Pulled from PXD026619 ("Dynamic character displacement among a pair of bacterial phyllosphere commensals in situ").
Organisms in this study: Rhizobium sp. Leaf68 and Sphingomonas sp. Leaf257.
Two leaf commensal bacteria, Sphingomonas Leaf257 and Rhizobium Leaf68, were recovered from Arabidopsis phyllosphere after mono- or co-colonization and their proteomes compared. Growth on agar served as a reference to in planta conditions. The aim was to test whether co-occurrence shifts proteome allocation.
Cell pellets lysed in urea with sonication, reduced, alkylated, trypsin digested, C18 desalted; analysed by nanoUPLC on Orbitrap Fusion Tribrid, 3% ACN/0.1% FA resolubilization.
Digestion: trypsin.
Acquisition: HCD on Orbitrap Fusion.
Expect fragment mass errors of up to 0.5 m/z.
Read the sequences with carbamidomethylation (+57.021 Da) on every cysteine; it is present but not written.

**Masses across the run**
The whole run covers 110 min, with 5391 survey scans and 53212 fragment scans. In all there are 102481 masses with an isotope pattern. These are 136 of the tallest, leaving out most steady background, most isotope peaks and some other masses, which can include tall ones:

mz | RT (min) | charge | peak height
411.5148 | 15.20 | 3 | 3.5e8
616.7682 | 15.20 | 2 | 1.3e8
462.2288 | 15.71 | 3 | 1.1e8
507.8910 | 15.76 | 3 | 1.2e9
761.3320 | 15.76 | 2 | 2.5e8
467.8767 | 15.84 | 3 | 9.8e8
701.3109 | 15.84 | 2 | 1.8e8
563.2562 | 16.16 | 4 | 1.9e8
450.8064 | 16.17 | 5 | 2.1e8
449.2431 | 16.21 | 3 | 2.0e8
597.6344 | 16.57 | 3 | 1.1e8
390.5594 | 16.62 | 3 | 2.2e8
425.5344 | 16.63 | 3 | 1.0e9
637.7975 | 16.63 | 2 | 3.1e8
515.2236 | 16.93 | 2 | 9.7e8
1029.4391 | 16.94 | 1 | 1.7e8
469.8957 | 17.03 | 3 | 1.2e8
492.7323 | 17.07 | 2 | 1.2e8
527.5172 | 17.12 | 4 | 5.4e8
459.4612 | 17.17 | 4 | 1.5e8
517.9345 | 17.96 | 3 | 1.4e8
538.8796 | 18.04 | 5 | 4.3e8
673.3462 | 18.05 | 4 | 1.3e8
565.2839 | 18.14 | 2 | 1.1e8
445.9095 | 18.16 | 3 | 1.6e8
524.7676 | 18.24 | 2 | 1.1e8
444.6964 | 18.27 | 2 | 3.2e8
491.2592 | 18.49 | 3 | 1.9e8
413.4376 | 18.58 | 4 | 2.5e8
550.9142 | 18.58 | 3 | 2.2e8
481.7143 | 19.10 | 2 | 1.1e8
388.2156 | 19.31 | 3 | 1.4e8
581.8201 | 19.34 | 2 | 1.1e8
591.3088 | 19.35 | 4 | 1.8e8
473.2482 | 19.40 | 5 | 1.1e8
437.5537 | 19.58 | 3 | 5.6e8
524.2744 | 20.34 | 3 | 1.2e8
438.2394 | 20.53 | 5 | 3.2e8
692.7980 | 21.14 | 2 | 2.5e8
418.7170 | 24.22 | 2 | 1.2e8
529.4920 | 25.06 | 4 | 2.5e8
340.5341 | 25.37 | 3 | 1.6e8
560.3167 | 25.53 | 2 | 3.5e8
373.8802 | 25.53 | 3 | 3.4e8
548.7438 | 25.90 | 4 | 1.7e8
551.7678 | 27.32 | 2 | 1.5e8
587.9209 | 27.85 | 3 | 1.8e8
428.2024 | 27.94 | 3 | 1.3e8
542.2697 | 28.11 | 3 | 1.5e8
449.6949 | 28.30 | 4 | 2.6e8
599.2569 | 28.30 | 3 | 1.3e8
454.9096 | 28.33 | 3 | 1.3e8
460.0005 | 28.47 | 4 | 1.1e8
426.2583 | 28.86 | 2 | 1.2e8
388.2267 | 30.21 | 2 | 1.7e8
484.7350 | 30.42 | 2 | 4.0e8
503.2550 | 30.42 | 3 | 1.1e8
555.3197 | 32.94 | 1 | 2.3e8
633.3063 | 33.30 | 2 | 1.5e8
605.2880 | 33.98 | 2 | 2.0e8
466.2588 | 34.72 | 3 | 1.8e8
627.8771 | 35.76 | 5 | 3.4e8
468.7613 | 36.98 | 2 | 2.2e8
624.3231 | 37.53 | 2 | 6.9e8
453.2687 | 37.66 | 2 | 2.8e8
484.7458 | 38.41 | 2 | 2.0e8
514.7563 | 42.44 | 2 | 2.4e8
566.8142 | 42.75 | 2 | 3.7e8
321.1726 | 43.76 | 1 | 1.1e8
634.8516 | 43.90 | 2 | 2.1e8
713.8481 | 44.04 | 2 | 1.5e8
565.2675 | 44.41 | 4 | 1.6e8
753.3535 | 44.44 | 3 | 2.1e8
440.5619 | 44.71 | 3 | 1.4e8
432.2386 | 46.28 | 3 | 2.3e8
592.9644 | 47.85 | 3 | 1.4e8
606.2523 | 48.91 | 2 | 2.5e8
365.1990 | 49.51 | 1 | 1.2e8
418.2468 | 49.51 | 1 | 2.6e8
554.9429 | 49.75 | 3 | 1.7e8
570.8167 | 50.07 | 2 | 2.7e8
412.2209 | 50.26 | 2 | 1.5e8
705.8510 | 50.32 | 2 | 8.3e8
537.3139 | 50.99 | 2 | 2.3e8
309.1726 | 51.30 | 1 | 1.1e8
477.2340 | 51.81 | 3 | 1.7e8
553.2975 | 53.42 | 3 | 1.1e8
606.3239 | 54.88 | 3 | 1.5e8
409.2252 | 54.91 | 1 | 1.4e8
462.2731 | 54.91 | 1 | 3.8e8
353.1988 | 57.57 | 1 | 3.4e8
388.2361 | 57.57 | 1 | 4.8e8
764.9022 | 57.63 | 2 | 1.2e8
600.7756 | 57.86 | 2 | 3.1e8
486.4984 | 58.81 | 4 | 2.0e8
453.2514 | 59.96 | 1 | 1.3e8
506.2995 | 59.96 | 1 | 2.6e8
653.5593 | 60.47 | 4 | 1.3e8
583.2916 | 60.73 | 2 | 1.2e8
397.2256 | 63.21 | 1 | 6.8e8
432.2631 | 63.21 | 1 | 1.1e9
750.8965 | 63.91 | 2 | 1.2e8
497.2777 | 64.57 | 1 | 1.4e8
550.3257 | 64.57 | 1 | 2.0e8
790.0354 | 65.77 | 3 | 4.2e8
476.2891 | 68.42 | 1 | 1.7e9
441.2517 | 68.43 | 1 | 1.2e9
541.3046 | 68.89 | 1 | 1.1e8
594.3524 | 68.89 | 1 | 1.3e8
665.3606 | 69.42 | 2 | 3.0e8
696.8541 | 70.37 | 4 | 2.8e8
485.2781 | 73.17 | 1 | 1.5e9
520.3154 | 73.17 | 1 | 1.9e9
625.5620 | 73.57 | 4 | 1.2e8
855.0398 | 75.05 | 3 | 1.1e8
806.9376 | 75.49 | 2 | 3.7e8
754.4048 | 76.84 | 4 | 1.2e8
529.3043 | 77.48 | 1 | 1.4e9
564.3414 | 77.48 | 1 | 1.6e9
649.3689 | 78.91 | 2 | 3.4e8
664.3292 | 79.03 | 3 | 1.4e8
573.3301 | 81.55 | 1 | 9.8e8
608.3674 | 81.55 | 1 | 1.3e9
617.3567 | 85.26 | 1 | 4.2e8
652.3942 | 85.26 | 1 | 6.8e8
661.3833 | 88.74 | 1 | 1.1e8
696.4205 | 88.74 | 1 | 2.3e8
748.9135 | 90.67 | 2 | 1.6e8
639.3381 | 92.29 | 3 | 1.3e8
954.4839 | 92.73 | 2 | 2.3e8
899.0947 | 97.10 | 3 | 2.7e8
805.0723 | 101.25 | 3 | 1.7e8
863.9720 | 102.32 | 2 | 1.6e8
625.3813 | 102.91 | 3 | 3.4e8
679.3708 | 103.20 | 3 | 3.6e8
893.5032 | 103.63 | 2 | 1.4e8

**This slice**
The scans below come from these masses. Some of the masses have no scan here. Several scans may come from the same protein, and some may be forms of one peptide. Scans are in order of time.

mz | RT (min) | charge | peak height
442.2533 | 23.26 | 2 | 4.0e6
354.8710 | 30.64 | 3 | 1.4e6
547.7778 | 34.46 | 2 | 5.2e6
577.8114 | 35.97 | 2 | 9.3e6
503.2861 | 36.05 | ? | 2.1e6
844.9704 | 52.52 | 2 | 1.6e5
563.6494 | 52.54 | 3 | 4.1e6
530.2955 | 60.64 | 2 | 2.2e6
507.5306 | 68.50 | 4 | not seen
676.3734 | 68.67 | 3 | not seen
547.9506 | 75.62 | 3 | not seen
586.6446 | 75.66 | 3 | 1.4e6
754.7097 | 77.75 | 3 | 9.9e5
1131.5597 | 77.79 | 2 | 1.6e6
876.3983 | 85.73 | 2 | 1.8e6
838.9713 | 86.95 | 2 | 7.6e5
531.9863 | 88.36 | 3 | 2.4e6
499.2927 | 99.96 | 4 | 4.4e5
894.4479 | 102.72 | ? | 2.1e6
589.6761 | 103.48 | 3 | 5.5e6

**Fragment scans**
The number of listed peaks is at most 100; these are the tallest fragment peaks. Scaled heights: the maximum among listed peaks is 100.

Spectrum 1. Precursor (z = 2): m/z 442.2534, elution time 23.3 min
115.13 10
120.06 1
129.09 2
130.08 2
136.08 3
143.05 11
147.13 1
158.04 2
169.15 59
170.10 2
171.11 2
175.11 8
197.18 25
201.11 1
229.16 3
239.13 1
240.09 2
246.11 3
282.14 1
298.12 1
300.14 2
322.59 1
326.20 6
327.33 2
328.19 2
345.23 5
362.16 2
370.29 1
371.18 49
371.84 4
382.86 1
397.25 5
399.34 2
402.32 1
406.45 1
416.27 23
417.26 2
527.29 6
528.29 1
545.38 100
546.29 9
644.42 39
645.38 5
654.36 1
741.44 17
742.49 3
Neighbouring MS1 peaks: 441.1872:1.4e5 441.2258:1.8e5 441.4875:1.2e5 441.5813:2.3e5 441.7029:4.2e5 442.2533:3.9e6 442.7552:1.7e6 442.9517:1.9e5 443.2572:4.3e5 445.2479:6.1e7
Fragment ions:
* 545.38 = y5
* 371.18 = y7++
* 644.42 = y6
* 416.27 = y4
* 741.44 = y7
* 143.05 = b2
* 115.13 = a2
* 546.29 = y5 isotope
* 175.11 = y1
* 527.29 = y5-H2O
* 645.38 = y6 isotope
* 345.23 = y3
* 742.49 = y7 isotope
* 229.16 = y2-NH3
* 246.11 = y2
* 240.09 = b3
* 417.26 = y4 isotope
Sequence: AAPVEAVAR
Certainty: 99%
Alternatives: nothing close

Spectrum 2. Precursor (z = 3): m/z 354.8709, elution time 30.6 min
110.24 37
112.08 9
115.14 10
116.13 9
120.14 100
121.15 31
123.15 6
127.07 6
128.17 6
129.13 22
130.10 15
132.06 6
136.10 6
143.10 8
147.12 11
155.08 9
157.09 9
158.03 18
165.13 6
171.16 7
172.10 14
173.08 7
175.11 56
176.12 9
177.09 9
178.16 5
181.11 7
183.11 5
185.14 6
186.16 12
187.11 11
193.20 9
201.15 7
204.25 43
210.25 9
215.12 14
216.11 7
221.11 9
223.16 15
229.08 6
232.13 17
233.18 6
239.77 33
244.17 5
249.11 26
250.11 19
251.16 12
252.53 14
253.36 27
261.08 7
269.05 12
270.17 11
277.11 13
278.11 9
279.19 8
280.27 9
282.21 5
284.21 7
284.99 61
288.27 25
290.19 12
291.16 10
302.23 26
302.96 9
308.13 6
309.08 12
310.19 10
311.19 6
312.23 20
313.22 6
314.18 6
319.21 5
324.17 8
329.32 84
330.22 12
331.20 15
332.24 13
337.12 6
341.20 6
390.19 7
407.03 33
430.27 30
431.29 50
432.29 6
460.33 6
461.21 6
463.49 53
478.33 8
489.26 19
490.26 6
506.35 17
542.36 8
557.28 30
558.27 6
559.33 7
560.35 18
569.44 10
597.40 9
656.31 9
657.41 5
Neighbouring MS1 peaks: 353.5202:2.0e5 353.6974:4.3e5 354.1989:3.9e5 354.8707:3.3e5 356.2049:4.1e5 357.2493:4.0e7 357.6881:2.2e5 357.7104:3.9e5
Fragment ions:
* 175.11 = y1
* 463.49 = y8++
* 204.25 = b3++
* 407.03 = y7++
* 557.28 = y5
* 302.23 = b5++
* 232.13 = y2
* 506.35 = b4
* 223.16 = a2
* 215.12 = y2-NH3
* 157.09 = y1-H2O
* 656.31 = y6
* 390.19 = b3-NH3
* 558.27 = y5 isotope
* 460.33 = y4
Sequence: HIRVPMPGR
Certainty: 99%
Alternatives: nothing close

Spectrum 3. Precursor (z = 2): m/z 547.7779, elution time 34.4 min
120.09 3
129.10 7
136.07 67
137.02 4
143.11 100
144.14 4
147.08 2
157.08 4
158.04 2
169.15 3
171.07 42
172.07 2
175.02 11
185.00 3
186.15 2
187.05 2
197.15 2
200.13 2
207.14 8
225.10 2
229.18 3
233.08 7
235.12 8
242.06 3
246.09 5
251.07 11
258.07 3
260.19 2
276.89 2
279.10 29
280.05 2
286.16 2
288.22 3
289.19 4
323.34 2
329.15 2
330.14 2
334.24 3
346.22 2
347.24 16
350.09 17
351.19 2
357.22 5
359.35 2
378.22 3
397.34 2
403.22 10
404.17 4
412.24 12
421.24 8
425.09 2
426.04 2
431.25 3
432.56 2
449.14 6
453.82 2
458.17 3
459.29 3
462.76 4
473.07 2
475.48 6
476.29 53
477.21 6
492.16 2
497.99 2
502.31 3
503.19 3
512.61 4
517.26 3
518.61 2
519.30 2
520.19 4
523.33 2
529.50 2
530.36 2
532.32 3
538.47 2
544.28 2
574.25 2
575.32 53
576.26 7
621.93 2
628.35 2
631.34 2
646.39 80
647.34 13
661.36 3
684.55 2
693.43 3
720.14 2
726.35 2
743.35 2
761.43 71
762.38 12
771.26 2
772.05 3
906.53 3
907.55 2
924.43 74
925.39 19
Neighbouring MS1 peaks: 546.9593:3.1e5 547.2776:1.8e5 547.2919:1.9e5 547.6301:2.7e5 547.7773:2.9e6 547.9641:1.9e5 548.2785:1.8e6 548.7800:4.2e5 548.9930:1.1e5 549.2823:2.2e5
Fragment ions:
* 143.11 = a2
* 646.39 = y6
* 924.43 = y8
* 761.43 = y7
* 136.07 = imm(Y)
* 575.32 = y5
* 476.29 = y4
* 171.07 = b2
* 279.10 = y5-H2O++
* 925.39 = y8 isotope
* 347.24 = y3
* 647.34 = y6 isotope
* 762.38 = y7 isotope
* 175.02 = y1
* 421.24 = a4
* 576.26 = y5 isotope
* 477.21 = y4 isotope
* 449.14 = b4
* 246.09 = y2
* 157.08 = y1-H2O
* 520.19 = b5
* 459.29 = y4-NH3
* 431.25 = b4-H2O
* 229.18 = y2-NH3
* 334.24 = b3
* 906.53 = y8-H2O
* 502.31 = b5-H2O
* 628.35 = y6-H2O
* 330.14 = y3-NH3
Sequence: AVYDAVETAR
Certainty: 99%
Alternatives: nothing close

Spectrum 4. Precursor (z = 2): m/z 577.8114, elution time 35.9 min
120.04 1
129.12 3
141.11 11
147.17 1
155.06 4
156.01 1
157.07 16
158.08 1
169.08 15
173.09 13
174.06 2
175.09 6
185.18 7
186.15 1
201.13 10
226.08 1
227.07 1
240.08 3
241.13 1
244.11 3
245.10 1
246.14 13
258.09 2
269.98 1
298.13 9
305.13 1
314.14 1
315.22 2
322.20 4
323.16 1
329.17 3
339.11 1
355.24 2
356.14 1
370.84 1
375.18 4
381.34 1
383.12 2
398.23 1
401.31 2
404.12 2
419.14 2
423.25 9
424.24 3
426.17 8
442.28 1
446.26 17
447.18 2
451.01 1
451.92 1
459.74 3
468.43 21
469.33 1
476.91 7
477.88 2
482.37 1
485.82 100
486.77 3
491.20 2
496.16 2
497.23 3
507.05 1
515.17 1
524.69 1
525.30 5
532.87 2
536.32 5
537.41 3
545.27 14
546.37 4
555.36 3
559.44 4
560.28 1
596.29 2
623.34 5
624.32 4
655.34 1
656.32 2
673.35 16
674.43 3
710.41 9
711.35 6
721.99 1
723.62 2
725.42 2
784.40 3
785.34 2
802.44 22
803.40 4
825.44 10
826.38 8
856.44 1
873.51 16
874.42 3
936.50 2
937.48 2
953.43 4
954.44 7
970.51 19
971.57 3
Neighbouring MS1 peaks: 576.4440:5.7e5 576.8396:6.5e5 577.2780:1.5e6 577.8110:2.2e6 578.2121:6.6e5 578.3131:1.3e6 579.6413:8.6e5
Fragment ions:
* 485.82 = y9++
* 802.44 = y7
* 970.51 = y9
* 446.26 = y4
* 157.07 = a2 or y1-H2O
* 873.51 = y8
* 673.35 = y6
* 545.27 = y5
* 246.14 = y2
* 185.18 = b2
* 175.09 = y1
* 803.40 = y7 isotope
* 953.43 = y9-NH3
* 375.18 = y3
* 546.37 = y5 isotope
* 874.42 = y8 isotope
* 971.57 = y9 isotope
* 674.43 = y6 isotope
* 784.40 = y7-H2O
* 656.32 = y6-NH3
* 447.18 = y4 isotope
Sequence: ALPAEQVAEAR
Certainty: 99%
Alternatives: nothing close

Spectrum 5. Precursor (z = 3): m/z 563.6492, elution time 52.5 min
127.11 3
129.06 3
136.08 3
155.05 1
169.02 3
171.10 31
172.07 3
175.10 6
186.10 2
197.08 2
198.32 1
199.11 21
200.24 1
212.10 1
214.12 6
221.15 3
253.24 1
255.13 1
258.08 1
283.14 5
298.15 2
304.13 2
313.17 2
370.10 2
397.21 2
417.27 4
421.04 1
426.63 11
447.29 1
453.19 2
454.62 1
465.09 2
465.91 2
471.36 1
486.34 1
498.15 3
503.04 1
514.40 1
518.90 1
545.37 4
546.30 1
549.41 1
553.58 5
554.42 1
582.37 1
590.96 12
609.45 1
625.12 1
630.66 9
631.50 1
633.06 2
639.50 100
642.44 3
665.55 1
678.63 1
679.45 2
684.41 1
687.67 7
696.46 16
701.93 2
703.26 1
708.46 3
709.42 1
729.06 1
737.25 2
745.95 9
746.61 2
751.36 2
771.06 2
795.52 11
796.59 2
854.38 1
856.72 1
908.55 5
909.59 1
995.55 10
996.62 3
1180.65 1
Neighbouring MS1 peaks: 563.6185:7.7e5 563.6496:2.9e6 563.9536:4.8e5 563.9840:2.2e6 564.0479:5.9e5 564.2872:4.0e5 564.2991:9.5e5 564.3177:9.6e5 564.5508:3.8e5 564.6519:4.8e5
Fragment ions:
* 639.50 = y11++
* 171.10 = a2
* 199.11 = b2
* 696.46 = y12++
* 590.96 = y10++
* 426.63 = y11+++
* 795.52 = y6 or y14++
* 995.55 = y8
* 630.66 = y11-H2O++
* 745.95 = y13++
* 175.10 = y1
* 908.55 = y7
* 417.27 = y3
* 545.37 = y4
* 708.46 = y5
* 996.62 = y8 isotope
* 136.08 = imm(Y)
* 298.15 = b3
* 304.13 = y2
* 709.42 = y5 isotope
* 909.59 = y7 isotope
* 546.30 = y4 isotope
Sequence: VVVNPGQSLSYKIER
Certainty: 99%
Alternatives: nothing close

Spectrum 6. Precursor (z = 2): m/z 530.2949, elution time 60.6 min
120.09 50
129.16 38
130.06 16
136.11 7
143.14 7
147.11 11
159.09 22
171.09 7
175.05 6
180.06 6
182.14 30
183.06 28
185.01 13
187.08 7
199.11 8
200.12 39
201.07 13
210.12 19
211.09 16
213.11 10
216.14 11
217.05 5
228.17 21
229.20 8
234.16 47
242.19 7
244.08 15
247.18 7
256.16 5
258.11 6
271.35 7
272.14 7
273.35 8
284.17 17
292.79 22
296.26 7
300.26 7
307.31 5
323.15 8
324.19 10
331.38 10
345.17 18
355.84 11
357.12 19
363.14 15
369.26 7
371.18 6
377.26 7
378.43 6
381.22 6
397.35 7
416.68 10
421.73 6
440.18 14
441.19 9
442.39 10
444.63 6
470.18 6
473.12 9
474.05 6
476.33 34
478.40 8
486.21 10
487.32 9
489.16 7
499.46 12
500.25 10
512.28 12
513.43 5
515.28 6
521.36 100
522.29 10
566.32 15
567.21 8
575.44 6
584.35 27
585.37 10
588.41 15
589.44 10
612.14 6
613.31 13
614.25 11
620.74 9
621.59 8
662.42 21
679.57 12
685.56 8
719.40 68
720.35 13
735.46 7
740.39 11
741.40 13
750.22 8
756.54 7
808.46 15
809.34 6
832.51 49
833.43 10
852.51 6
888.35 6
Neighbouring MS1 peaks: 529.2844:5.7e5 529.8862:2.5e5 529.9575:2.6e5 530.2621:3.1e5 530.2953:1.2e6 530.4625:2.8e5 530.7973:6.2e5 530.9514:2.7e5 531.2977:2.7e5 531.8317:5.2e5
Fragment ions:
* 521.36 = p-H2O++
* 719.40 = y6
* 832.51 = y7
* 234.16 = y2
* 200.12 = a2
* 129.16 = y1-H2O
* 476.33 = y4
* 584.35 = b5
* 159.09 = imm(W)
* 662.42 = y5
* 228.17 = b2
* 210.12 = b2-H2O
* 345.17 = y3-H2O
* 363.14 = y3
* 808.46 = b7-H2O
* 566.32 = b5-H2O
* 720.35 = y6 isotope
* 216.14 = y2-H2O
* 147.11 = y1
* 585.37 = b5 isotope
* 324.19 = b3-NH3
* 833.43 = y7 isotope
* 381.22 = b4-NH3
* 809.34 = b7-H2O isotope
Sequence: QVIGWIESK
Certainty: 99%
Alternatives: nothing close

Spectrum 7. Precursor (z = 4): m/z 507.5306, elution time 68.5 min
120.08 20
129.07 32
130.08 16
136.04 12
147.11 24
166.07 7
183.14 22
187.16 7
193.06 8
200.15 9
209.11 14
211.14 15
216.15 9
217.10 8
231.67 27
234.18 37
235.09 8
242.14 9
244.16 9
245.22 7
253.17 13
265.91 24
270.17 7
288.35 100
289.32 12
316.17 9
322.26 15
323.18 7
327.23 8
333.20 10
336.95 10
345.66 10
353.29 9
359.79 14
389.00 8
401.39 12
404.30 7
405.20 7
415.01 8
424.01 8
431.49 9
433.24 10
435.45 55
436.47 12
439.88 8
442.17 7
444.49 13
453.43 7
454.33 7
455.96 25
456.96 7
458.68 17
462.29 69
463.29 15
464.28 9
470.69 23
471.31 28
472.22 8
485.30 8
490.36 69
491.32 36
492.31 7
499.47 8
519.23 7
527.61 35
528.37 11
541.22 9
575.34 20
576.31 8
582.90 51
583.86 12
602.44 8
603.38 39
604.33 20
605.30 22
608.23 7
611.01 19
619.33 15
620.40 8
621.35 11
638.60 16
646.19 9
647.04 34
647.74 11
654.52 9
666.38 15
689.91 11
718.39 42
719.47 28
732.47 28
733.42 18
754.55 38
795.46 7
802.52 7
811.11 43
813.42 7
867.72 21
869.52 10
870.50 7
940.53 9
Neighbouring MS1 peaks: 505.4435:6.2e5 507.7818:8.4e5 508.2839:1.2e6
Fragment ions:
* 490.36 = b4
* 435.45 = y8++
* 718.39 = b6
* 603.38 = b5
* 234.18 = y2
* 491.32 = y5
* 527.61 = y10++
* 129.07 = y1-H2O
* 732.47 = y7
* 147.11 = y1
* 604.33 = b5 isotope
* 619.33 = y6
* 359.79 = b6++
* 253.17 = b2-NH3
* 136.04 = imm(Y)
* 869.52 = y8
* 333.20 = y3
* 940.53 = y9
* 216.15 = y2-H2O
* 620.40 = y6 isotope
* 327.23 = b3
* 602.44 = y6-NH3
* 492.31 = y5 isotope
* 404.30 = y4
* 270.17 = b2
Sequence: LRGYLDQQLAHLQSAVSK
Certainty: 99%
Alternatives: nothing close

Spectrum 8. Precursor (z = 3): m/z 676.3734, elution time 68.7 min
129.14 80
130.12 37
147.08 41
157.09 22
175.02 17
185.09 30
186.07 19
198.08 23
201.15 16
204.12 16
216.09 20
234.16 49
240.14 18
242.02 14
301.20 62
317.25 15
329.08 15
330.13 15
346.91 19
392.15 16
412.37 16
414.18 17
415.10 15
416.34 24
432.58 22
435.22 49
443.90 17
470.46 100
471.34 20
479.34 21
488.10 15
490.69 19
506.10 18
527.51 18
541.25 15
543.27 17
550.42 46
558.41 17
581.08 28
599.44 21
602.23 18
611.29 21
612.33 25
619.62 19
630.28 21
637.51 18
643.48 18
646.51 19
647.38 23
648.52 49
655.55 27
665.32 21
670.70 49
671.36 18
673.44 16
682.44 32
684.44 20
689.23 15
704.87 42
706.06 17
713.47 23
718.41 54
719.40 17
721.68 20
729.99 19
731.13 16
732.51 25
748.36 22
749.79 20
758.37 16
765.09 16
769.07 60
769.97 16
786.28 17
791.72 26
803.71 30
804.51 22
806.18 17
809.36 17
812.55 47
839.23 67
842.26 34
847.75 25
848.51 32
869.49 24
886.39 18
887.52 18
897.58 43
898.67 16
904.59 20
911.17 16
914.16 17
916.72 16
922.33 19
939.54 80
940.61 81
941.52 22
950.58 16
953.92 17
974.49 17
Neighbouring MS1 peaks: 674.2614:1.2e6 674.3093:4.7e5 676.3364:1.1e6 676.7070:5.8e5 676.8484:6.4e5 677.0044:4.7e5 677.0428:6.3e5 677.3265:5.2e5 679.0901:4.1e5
Same neutral mass as scan 7, in a different charge state and at about the same time. The peaks in common include that scan's b6, y1, y2, y7, y8, y8++, y9 and y10++.
Fragment ions:
* 470.46 = b12+++ or y9++
* 940.61 = y9
* 129.14 = y1-H2O
* 769.07 = b13++
* 718.41 = b6
* 670.70 = p-H2O+++
* 234.16 = y2
* 435.22 = y8++
* 648.52 = b11++
* 812.55 = b14++
* 897.58 = b16++
* 704.87 = b12++
* 147.08 = y1
* 655.55 = y12++
* 732.51 = y7
* 869.49 = y8
* 941.52 = y9 isotope
* 527.51 = y10++
* 974.49 = b8
* 719.40 = b6 isotope
Sequence: LRGYLDQQLAHLQSAVSK
Certainty: 99%
Alternatives: nothing close

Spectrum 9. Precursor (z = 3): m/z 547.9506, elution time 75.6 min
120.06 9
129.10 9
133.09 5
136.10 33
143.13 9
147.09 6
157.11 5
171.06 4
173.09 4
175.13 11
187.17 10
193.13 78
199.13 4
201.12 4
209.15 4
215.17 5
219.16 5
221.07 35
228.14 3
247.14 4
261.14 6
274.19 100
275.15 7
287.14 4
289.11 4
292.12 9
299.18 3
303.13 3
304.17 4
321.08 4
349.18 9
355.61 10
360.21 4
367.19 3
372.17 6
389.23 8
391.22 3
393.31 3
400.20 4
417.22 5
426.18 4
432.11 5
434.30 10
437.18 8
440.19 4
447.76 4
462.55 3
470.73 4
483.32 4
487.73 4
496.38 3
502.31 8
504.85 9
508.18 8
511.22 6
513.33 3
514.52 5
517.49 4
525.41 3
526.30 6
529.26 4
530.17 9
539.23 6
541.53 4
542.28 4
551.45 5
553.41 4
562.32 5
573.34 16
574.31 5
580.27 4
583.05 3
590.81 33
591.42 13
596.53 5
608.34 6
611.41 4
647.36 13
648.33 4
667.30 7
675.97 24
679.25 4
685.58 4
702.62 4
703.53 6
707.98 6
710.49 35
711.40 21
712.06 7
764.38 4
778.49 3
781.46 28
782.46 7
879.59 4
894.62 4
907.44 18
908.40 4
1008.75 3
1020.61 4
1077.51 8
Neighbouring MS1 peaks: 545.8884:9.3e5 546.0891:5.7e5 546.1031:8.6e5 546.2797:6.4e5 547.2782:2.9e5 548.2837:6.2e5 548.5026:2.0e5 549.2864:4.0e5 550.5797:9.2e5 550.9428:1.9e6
Fragment ions:
* 274.19 = y2
* 193.13 = a2
* 710.49 = y6
* 221.07 = b2
* 590.81 = y11++
* 136.10 = imm(Y)
* 781.46 = y7
* 675.97 = y13++ or b14-H2O++
* 573.34 = y5
* 647.36 = y12++
* 175.13 = y1
* 355.61 = y6++
* 434.30 = a5
* 504.85 = y9++
* 292.12 = b3
* 349.18 = b4
* 502.31 = y4
* 389.23 = y3
* 782.46 = y7 isotope
* 372.17 = y3-NH3
* 574.31 = y5 isotope
* 157.11 = y1-H2O
* 447.76 = y8++
* 894.62 = y8
* 764.38 = y7-NH3
Sequence: GYAGIGDNLAHALDVR
Certainty: 99%
Alternatives: nothing close

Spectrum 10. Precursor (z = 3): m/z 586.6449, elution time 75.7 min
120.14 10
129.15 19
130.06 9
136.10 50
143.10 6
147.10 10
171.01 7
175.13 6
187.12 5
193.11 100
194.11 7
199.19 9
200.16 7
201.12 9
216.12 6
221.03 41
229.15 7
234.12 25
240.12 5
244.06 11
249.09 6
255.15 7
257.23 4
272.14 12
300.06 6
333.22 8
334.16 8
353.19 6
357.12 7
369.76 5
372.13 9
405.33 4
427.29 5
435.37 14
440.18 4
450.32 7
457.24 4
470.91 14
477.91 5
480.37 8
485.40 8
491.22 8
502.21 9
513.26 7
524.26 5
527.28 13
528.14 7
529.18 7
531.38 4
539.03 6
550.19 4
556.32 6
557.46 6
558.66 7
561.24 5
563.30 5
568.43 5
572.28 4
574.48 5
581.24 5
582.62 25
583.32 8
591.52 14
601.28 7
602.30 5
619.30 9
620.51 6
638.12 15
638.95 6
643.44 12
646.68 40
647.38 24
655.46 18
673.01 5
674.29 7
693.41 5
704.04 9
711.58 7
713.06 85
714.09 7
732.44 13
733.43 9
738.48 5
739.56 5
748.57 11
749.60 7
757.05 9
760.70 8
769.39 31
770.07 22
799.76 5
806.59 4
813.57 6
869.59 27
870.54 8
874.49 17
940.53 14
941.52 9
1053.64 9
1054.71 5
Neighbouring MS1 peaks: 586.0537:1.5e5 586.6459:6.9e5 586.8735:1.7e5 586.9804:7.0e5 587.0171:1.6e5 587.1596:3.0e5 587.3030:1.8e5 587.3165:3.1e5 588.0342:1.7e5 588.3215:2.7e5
Relative to scan 7, the neutral mass is about 269.18 Da lighter. The peaks in common include scan 7's y3, y5, y6, y7, y8, y8++, y9 and y10++. Moved by the same mass: that scan's b4 to 221.03 (b2 here), b5 to 334.16 (b3 here).
Fragment ions:
* 193.11 = a2
* 713.06 = y13++
* 136.10 = imm(Y)
* 221.03 = b2
* 769.39 = y14++
* 869.59 = y8
* 234.12 = y2
* 129.15 = y1-H2O
* 655.46 = y12++
* 435.37 = y8++
* 470.91 = y9++
* 591.52 = y11++
* 940.53 = y9
* 732.44 = y7
* 527.28 = y10++
* 147.10 = y1
* 704.04 = y13-H2O++
* 619.30 = y6
* 1053.64 = y10
* 941.52 = y9 isotope
* 334.16 = b3
* 491.22 = y5
* 870.54 = y8 isotope
* 333.22 = y3
* 216.12 = y2-H2O
* 1054.71 = y10 isotope
* 806.59 = b15++
Sequence: GYLDQQLAHLQSAVSK
Certainty: 99%
Alternatives: nothing close

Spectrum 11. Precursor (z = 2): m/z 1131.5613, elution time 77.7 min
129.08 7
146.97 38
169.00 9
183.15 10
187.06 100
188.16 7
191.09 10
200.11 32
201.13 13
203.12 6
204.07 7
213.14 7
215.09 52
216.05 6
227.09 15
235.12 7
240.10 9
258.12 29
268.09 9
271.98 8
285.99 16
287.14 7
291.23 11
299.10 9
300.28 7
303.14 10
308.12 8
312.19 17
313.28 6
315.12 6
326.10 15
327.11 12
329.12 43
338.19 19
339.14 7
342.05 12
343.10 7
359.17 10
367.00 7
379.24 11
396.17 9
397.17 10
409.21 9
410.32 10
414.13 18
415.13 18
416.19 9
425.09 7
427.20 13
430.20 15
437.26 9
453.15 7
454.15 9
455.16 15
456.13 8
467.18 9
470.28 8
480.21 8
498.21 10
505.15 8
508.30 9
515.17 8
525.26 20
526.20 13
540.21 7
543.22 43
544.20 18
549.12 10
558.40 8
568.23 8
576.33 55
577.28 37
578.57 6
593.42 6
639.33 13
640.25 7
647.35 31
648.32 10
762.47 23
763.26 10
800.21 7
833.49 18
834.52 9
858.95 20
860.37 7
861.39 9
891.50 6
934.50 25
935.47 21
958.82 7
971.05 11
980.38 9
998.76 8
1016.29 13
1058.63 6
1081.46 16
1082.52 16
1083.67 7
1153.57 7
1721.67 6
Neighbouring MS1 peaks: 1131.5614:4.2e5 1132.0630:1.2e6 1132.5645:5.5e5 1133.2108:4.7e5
Fragment ions:
* 187.06 = a2
* 576.33 = y6
* 215.09 = b2
* 543.22 = b5
* 146.97 = y1
* 647.35 = y7
* 258.12 = a3
* 934.50 = y10
* 762.47 = y8
* 525.26 = b5-H2O
* 833.49 = y9
* 414.13 = b4
* 544.20 = b5 isotope
* 285.99 = b3
* 1082.52 = a10
* 1081.46 = y11
* 291.23 = y3
* 397.17 = b4-NH3
* 648.32 = y7 isotope
* 396.17 = b4-H2O
* 980.38 = b9-NH3
* 268.09 = b3-H2O
* 834.52 = y9 isotope
* 515.17 = a5
* 1153.57 = a11
* 204.07 = y2
* 129.08 = y1-H2O
* 860.37 = y17++
Sequence: TIAQEPEVELAFTADAPTSSGK
Certainty: 99%
Alternatives: nothing close

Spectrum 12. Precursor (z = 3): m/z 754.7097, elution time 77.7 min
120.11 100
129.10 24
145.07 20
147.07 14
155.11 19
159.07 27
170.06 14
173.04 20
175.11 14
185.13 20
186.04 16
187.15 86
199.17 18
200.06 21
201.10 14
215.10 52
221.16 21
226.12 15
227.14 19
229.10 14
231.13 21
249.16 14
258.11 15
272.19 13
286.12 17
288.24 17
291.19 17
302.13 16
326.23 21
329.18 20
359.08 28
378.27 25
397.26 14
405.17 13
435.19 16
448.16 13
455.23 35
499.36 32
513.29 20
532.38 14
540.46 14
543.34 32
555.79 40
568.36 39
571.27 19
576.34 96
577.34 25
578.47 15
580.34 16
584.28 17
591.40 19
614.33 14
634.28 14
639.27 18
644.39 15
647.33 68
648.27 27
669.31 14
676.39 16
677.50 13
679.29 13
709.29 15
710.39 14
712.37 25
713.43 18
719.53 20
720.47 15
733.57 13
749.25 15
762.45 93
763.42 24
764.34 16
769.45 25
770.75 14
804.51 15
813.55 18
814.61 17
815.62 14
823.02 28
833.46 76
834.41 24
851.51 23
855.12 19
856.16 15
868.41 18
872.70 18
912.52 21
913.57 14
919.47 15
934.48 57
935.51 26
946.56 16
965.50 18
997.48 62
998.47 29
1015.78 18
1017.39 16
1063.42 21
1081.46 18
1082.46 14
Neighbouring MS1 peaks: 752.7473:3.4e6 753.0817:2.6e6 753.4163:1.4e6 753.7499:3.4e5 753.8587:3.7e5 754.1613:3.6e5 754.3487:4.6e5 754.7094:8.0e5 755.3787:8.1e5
The same neutral mass as scan 11, at another charge and at about the same time. Shared peaks include scan 11's b5, y1, y3, y6, y7, y8, y9 and y10.
Fragment ions:
* 120.11 = imm(F)
* 576.34 = y6
* 762.45 = y8
* 187.15 = a2
* 833.46 = y9
* 647.33 = y7
* 997.48 = b9
* 934.48 = y10
* 215.10 = b2
* 555.79 = b10++
* 499.36 = b9++
* 543.34 = b5
* 998.47 = b9 isotope
* 648.27 = y7 isotope
* 935.51 = y10 isotope
* 769.45 = b7
* 577.34 = y6 isotope
* 378.27 = y4
* 129.10 = y1-H2O
* 834.41 = y9 isotope
* 763.42 = y8 isotope
* 591.40 = b11++
* 868.41 = b8
* 291.19 = y3
* 286.12 = b3
* 147.07 = y1
* 397.26 = b4-NH3
Sequence: TIAQEPEVELAFTADAPTSSGK
Certainty: 99%
Alternatives: nothing close

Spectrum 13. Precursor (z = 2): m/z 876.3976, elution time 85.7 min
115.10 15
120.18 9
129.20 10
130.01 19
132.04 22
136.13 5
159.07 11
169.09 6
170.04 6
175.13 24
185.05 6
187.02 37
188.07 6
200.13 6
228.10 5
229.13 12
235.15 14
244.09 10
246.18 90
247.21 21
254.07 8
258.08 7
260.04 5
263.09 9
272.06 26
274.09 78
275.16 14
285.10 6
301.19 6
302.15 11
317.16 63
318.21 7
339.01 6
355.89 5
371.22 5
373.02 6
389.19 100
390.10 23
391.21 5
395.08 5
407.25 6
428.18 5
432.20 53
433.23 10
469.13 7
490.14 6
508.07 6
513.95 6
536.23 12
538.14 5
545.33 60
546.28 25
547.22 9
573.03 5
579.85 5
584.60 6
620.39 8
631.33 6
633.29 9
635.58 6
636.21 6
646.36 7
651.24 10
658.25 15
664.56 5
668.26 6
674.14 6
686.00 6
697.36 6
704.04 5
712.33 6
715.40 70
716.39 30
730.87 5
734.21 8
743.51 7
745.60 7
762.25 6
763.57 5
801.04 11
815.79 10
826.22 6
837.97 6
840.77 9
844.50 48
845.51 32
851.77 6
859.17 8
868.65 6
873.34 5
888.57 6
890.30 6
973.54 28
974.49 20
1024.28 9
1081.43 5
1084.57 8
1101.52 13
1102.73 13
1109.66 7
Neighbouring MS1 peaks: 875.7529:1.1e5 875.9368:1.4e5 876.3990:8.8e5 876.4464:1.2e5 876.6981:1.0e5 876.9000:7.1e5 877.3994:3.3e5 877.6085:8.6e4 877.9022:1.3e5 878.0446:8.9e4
Fragment ions:
* 389.19 = b3
* 246.18 = y2
* 274.09 = b2
* 715.40 = y7
* 317.16 = y3
* 545.33 = y5
* 432.20 = y4
* 844.50 = y8
* 845.51 = y8 isotope
* 716.39 = y7 isotope
* 973.54 = y9
* 546.28 = y5 isotope
* 175.13 = y1
* 390.10 = b3 isotope
* 974.49 = y9 isotope
* 658.25 = y6
* 1101.52 = y10
* 229.13 = y2-NH3
* 536.23 = b4
* 159.07 = imm(W)
* 433.23 = y4 isotope
* 651.24 = b5
* 633.29 = b5-H2O
* 120.18 = imm(F)
* 1084.57 = y10-NH3
* 697.36 = y7-H2O
* 890.30 = b7-H2O
* 762.25 = b6-NH3
* 228.10 = y2-H2O
* 371.22 = b3-H2O
Sequence: SWDFDQEEGILDAAR
Certainty: 99%
Alternatives: nothing close

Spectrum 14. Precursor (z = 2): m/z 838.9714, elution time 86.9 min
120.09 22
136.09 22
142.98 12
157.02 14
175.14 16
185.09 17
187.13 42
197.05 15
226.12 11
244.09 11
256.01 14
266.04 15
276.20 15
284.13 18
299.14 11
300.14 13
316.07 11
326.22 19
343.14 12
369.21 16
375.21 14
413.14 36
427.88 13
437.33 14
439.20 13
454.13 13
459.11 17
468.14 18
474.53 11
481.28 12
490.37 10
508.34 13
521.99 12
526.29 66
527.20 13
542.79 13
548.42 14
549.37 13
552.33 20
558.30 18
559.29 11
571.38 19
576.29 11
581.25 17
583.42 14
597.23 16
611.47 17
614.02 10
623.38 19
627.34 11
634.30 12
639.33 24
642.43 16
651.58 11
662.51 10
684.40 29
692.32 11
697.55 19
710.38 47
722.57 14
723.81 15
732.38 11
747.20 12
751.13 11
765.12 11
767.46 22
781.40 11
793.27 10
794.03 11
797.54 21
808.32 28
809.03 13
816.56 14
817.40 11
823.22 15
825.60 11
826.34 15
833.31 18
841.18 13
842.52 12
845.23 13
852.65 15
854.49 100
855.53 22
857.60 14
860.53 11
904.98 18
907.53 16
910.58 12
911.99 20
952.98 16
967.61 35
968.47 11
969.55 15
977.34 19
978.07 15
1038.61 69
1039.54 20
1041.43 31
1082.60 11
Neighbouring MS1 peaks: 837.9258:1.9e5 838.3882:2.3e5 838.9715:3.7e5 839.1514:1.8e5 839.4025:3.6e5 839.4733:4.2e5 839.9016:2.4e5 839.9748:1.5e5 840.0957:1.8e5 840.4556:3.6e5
Fragment ions:
* 854.49 = y8
* 1038.61 = y10
* 526.29 = b5
* 710.38 = b7
* 413.14 = b4
* 967.61 = y9
* 684.40 = y6
* 639.33 = b6
* 855.53 = y8 isotope
* 797.54 = y7
* 1039.54 = y10 isotope
* 697.55 = y13++
* 284.13 = b3
* 185.09 = b2
* 175.14 = y1
* 276.20 = y2
* 375.21 = y3
* 427.88 = y8++
* 508.34 = b5-H2O
* 527.20 = b5 isotope
* 968.47 = y9 isotope
* 627.34 = y5
* 490.37 = y4
Sequence: SPVELIAIGIGHDVTR
Certainty: 99%
Alternatives: nothing close

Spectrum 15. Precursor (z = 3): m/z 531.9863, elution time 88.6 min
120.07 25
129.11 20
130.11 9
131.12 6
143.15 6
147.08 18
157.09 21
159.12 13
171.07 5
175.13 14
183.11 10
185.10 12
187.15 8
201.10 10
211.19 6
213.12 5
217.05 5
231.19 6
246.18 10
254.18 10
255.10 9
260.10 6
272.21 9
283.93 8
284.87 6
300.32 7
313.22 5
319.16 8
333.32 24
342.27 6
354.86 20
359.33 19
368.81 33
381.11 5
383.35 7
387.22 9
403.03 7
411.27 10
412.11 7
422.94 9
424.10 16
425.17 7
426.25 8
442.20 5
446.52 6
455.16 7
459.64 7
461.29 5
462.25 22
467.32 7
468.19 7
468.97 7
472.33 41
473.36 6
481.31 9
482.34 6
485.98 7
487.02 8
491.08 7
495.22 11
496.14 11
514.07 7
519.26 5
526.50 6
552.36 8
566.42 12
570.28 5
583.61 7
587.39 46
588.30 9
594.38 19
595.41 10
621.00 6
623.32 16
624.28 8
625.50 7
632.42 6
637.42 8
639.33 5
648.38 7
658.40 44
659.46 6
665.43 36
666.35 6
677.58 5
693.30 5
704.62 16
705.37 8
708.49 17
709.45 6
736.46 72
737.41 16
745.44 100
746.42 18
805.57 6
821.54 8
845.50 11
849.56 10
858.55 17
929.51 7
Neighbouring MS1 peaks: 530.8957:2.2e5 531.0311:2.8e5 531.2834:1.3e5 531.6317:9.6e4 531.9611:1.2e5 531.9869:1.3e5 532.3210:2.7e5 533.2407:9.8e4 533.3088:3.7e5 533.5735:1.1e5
Fragment ions:
* 745.44 = y7
* 736.46 = b8
* 587.39 = y5
* 658.40 = y6
* 472.33 = y4
* 665.43 = b7
* 368.81 = b8++
* 333.32 = b7++
* 157.09 = y1-H2O
* 594.38 = b6
* 359.33 = y3
* 746.42 = y7 isotope
* 858.55 = y8
* 737.41 = b8 isotope
* 175.13 = y1
* 566.42 = a6
* 849.56 = b9
* 246.18 = y2
* 588.30 = y5 isotope
* 481.31 = b5
* 637.42 = a7
* 648.38 = b7-NH3
* 929.51 = y9
* 666.35 = b7 isotope
* 342.27 = y3-NH3
* 659.46 = y6 isotope
* 473.36 = y4 isotope
Sequence: GRPIGIAAISADILAR
Certainty: 99%
Alternatives: nothing close

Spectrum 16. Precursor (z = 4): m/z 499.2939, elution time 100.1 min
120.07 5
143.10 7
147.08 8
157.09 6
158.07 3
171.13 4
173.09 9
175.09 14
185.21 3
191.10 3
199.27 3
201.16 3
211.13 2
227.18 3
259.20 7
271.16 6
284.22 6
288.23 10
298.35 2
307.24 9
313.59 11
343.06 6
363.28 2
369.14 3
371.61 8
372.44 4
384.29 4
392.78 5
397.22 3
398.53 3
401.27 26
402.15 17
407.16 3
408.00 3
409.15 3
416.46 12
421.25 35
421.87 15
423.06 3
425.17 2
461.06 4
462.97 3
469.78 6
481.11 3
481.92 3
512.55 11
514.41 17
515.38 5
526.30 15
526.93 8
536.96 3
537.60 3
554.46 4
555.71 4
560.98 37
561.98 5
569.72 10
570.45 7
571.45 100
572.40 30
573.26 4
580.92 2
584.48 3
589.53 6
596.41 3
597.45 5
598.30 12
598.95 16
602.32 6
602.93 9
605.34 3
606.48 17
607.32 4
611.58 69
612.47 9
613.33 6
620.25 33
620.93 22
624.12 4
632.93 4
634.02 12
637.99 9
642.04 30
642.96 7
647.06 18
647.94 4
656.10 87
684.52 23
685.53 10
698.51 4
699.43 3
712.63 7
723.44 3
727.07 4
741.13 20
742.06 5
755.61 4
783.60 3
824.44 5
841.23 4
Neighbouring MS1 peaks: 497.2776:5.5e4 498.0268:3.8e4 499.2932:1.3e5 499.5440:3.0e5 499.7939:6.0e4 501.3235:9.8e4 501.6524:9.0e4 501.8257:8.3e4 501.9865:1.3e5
Fragment ions:
* 571.45 = y5
* 656.10 = b12++
* 611.58 = b11-H2O++
* 560.98 = b10-H2O++
* 421.25 = b7++
* 620.25 = b11++
* 572.40 = y5 isotope
* 642.04 = y17+++
* 401.27 = y3
* 684.52 = y6
* 741.13 = b14++
* 647.06 = b12-H2O++
* 514.41 = y4
* 526.30 = b9++
* 175.09 = y1
* 288.23 = y2
* 685.53 = y6 isotope
* 569.72 = b10++ or b16+++
* 307.24 = b5++
* 824.44 = b7-NH3
* 515.38 = y4 isotope
* 755.61 = y7
* 211.13 = b2-NH3
Sequence: ARNRDEVPLSTALGLLLR
Certainty: 99%
Alternatives: nothing close

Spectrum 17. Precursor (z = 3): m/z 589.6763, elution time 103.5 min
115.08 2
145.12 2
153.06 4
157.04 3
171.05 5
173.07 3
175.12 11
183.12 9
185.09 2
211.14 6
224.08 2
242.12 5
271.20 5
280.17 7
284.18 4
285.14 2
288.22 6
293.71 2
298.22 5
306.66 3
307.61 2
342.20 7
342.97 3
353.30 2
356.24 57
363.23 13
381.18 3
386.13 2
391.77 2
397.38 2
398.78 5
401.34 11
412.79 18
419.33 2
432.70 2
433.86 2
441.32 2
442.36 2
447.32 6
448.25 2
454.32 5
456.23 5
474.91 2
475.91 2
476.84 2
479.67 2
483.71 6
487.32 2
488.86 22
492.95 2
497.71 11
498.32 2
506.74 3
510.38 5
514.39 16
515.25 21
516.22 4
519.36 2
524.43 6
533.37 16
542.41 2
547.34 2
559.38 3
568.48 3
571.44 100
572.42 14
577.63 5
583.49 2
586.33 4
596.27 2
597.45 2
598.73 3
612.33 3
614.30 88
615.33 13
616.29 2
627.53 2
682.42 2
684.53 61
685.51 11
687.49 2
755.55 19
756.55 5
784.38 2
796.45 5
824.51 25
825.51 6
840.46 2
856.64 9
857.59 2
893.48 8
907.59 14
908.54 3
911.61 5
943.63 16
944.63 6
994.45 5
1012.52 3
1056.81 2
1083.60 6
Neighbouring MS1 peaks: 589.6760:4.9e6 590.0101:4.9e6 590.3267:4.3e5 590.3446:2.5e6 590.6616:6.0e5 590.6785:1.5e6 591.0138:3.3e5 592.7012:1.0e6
Compared with scan 16, this peptide measures about 227.14 Da lighter. Shared peaks include that scan's y1, y2, y3, y4, y5, y6 and y7. Moved by the same mass, divided by the ion's charge: that scan's b9++ to 412.79 (b7++ here).
Fragment ions:
* 571.44 = y5
* 614.30 = b5
* 684.53 = y6
* 356.24 = b6++
* 824.51 = b7
* 515.25 = b4
* 755.55 = y7
* 412.79 = b7++
* 533.37 = b10-H2O++
* 514.39 = y4
* 943.63 = y9
* 572.42 = y5 isotope
* 615.33 = b5 isotope
* 685.51 = y6 isotope
* 401.34 = y3
* 497.71 = b9-H2O++
* 175.12 = y1
* 856.64 = y8
* 893.48 = b8-H2O
* 825.51 = b7 isotope
* 1083.60 = b10
* 288.22 = y2
* 944.63 = y9 isotope
* 456.23 = b8++
* 756.55 = y7 isotope
* 911.61 = b8
* 516.22 = b4 isotope
* 1012.52 = b9
* 596.27 = b5-H2O
* 1056.81 = y10
* 857.59 = y8 isotope
Sequence: NRDEVPLSTALGLLLR
Certainty: 99%
Alternatives: nothing close

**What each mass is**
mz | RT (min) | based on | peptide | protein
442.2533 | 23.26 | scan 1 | AAPVEAVAR | cobT
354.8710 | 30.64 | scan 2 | HIRVPMPGR | cobT
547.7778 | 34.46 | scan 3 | AVYDAVETAR | cobT
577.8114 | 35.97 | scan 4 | ALPAEQVAEAR | cobT
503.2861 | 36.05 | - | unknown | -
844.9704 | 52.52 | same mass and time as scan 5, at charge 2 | VVVNPGQSLSYKIER | cobT
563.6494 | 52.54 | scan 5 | VVVNPGQSLSYKIER | cobT
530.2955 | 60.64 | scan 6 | QVIGWIESK | cobT
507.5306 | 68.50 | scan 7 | LRGYLDQQLAHLQSAVSK | cobT
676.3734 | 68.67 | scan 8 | LRGYLDQQLAHLQSAVSK | cobT
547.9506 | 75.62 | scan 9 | GYAGIGDNLAHALDVR | cobT
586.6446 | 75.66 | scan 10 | GYLDQQLAHLQSAVSK | cobT
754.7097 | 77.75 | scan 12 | TIAQEPEVELAFTADAPTSSGK | cobT
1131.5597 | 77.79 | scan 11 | TIAQEPEVELAFTADAPTSSGK | cobT
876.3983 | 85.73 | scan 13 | SWDFDQEEGILDAAR | cobT
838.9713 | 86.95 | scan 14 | SPVELIAIGIGHDVTR | cobT
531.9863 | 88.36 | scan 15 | GRPIGIAAISADILAR | cobT
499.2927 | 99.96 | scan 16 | ARNRDEVPLSTALGLLLR | cobT
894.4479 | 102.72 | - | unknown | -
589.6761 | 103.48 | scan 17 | NRDEVPLSTALGLLLR | cobT

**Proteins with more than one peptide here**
- Scans 1, 2, 3, 4, 5, 6, 7, 8, 9, 10, 11, 12, 13, 14, 15, 16 and 17: 15 peptides of Cobaltochelatase subunit CobT (cobT, A0A7Y7QZ02, Sphingomonas sanguinis). These scans cover residues 20-61, 82-100, 108-123, 132-149, 328-345, 361-375, 379-393, 414-429 and 554-578 of its 607 residues.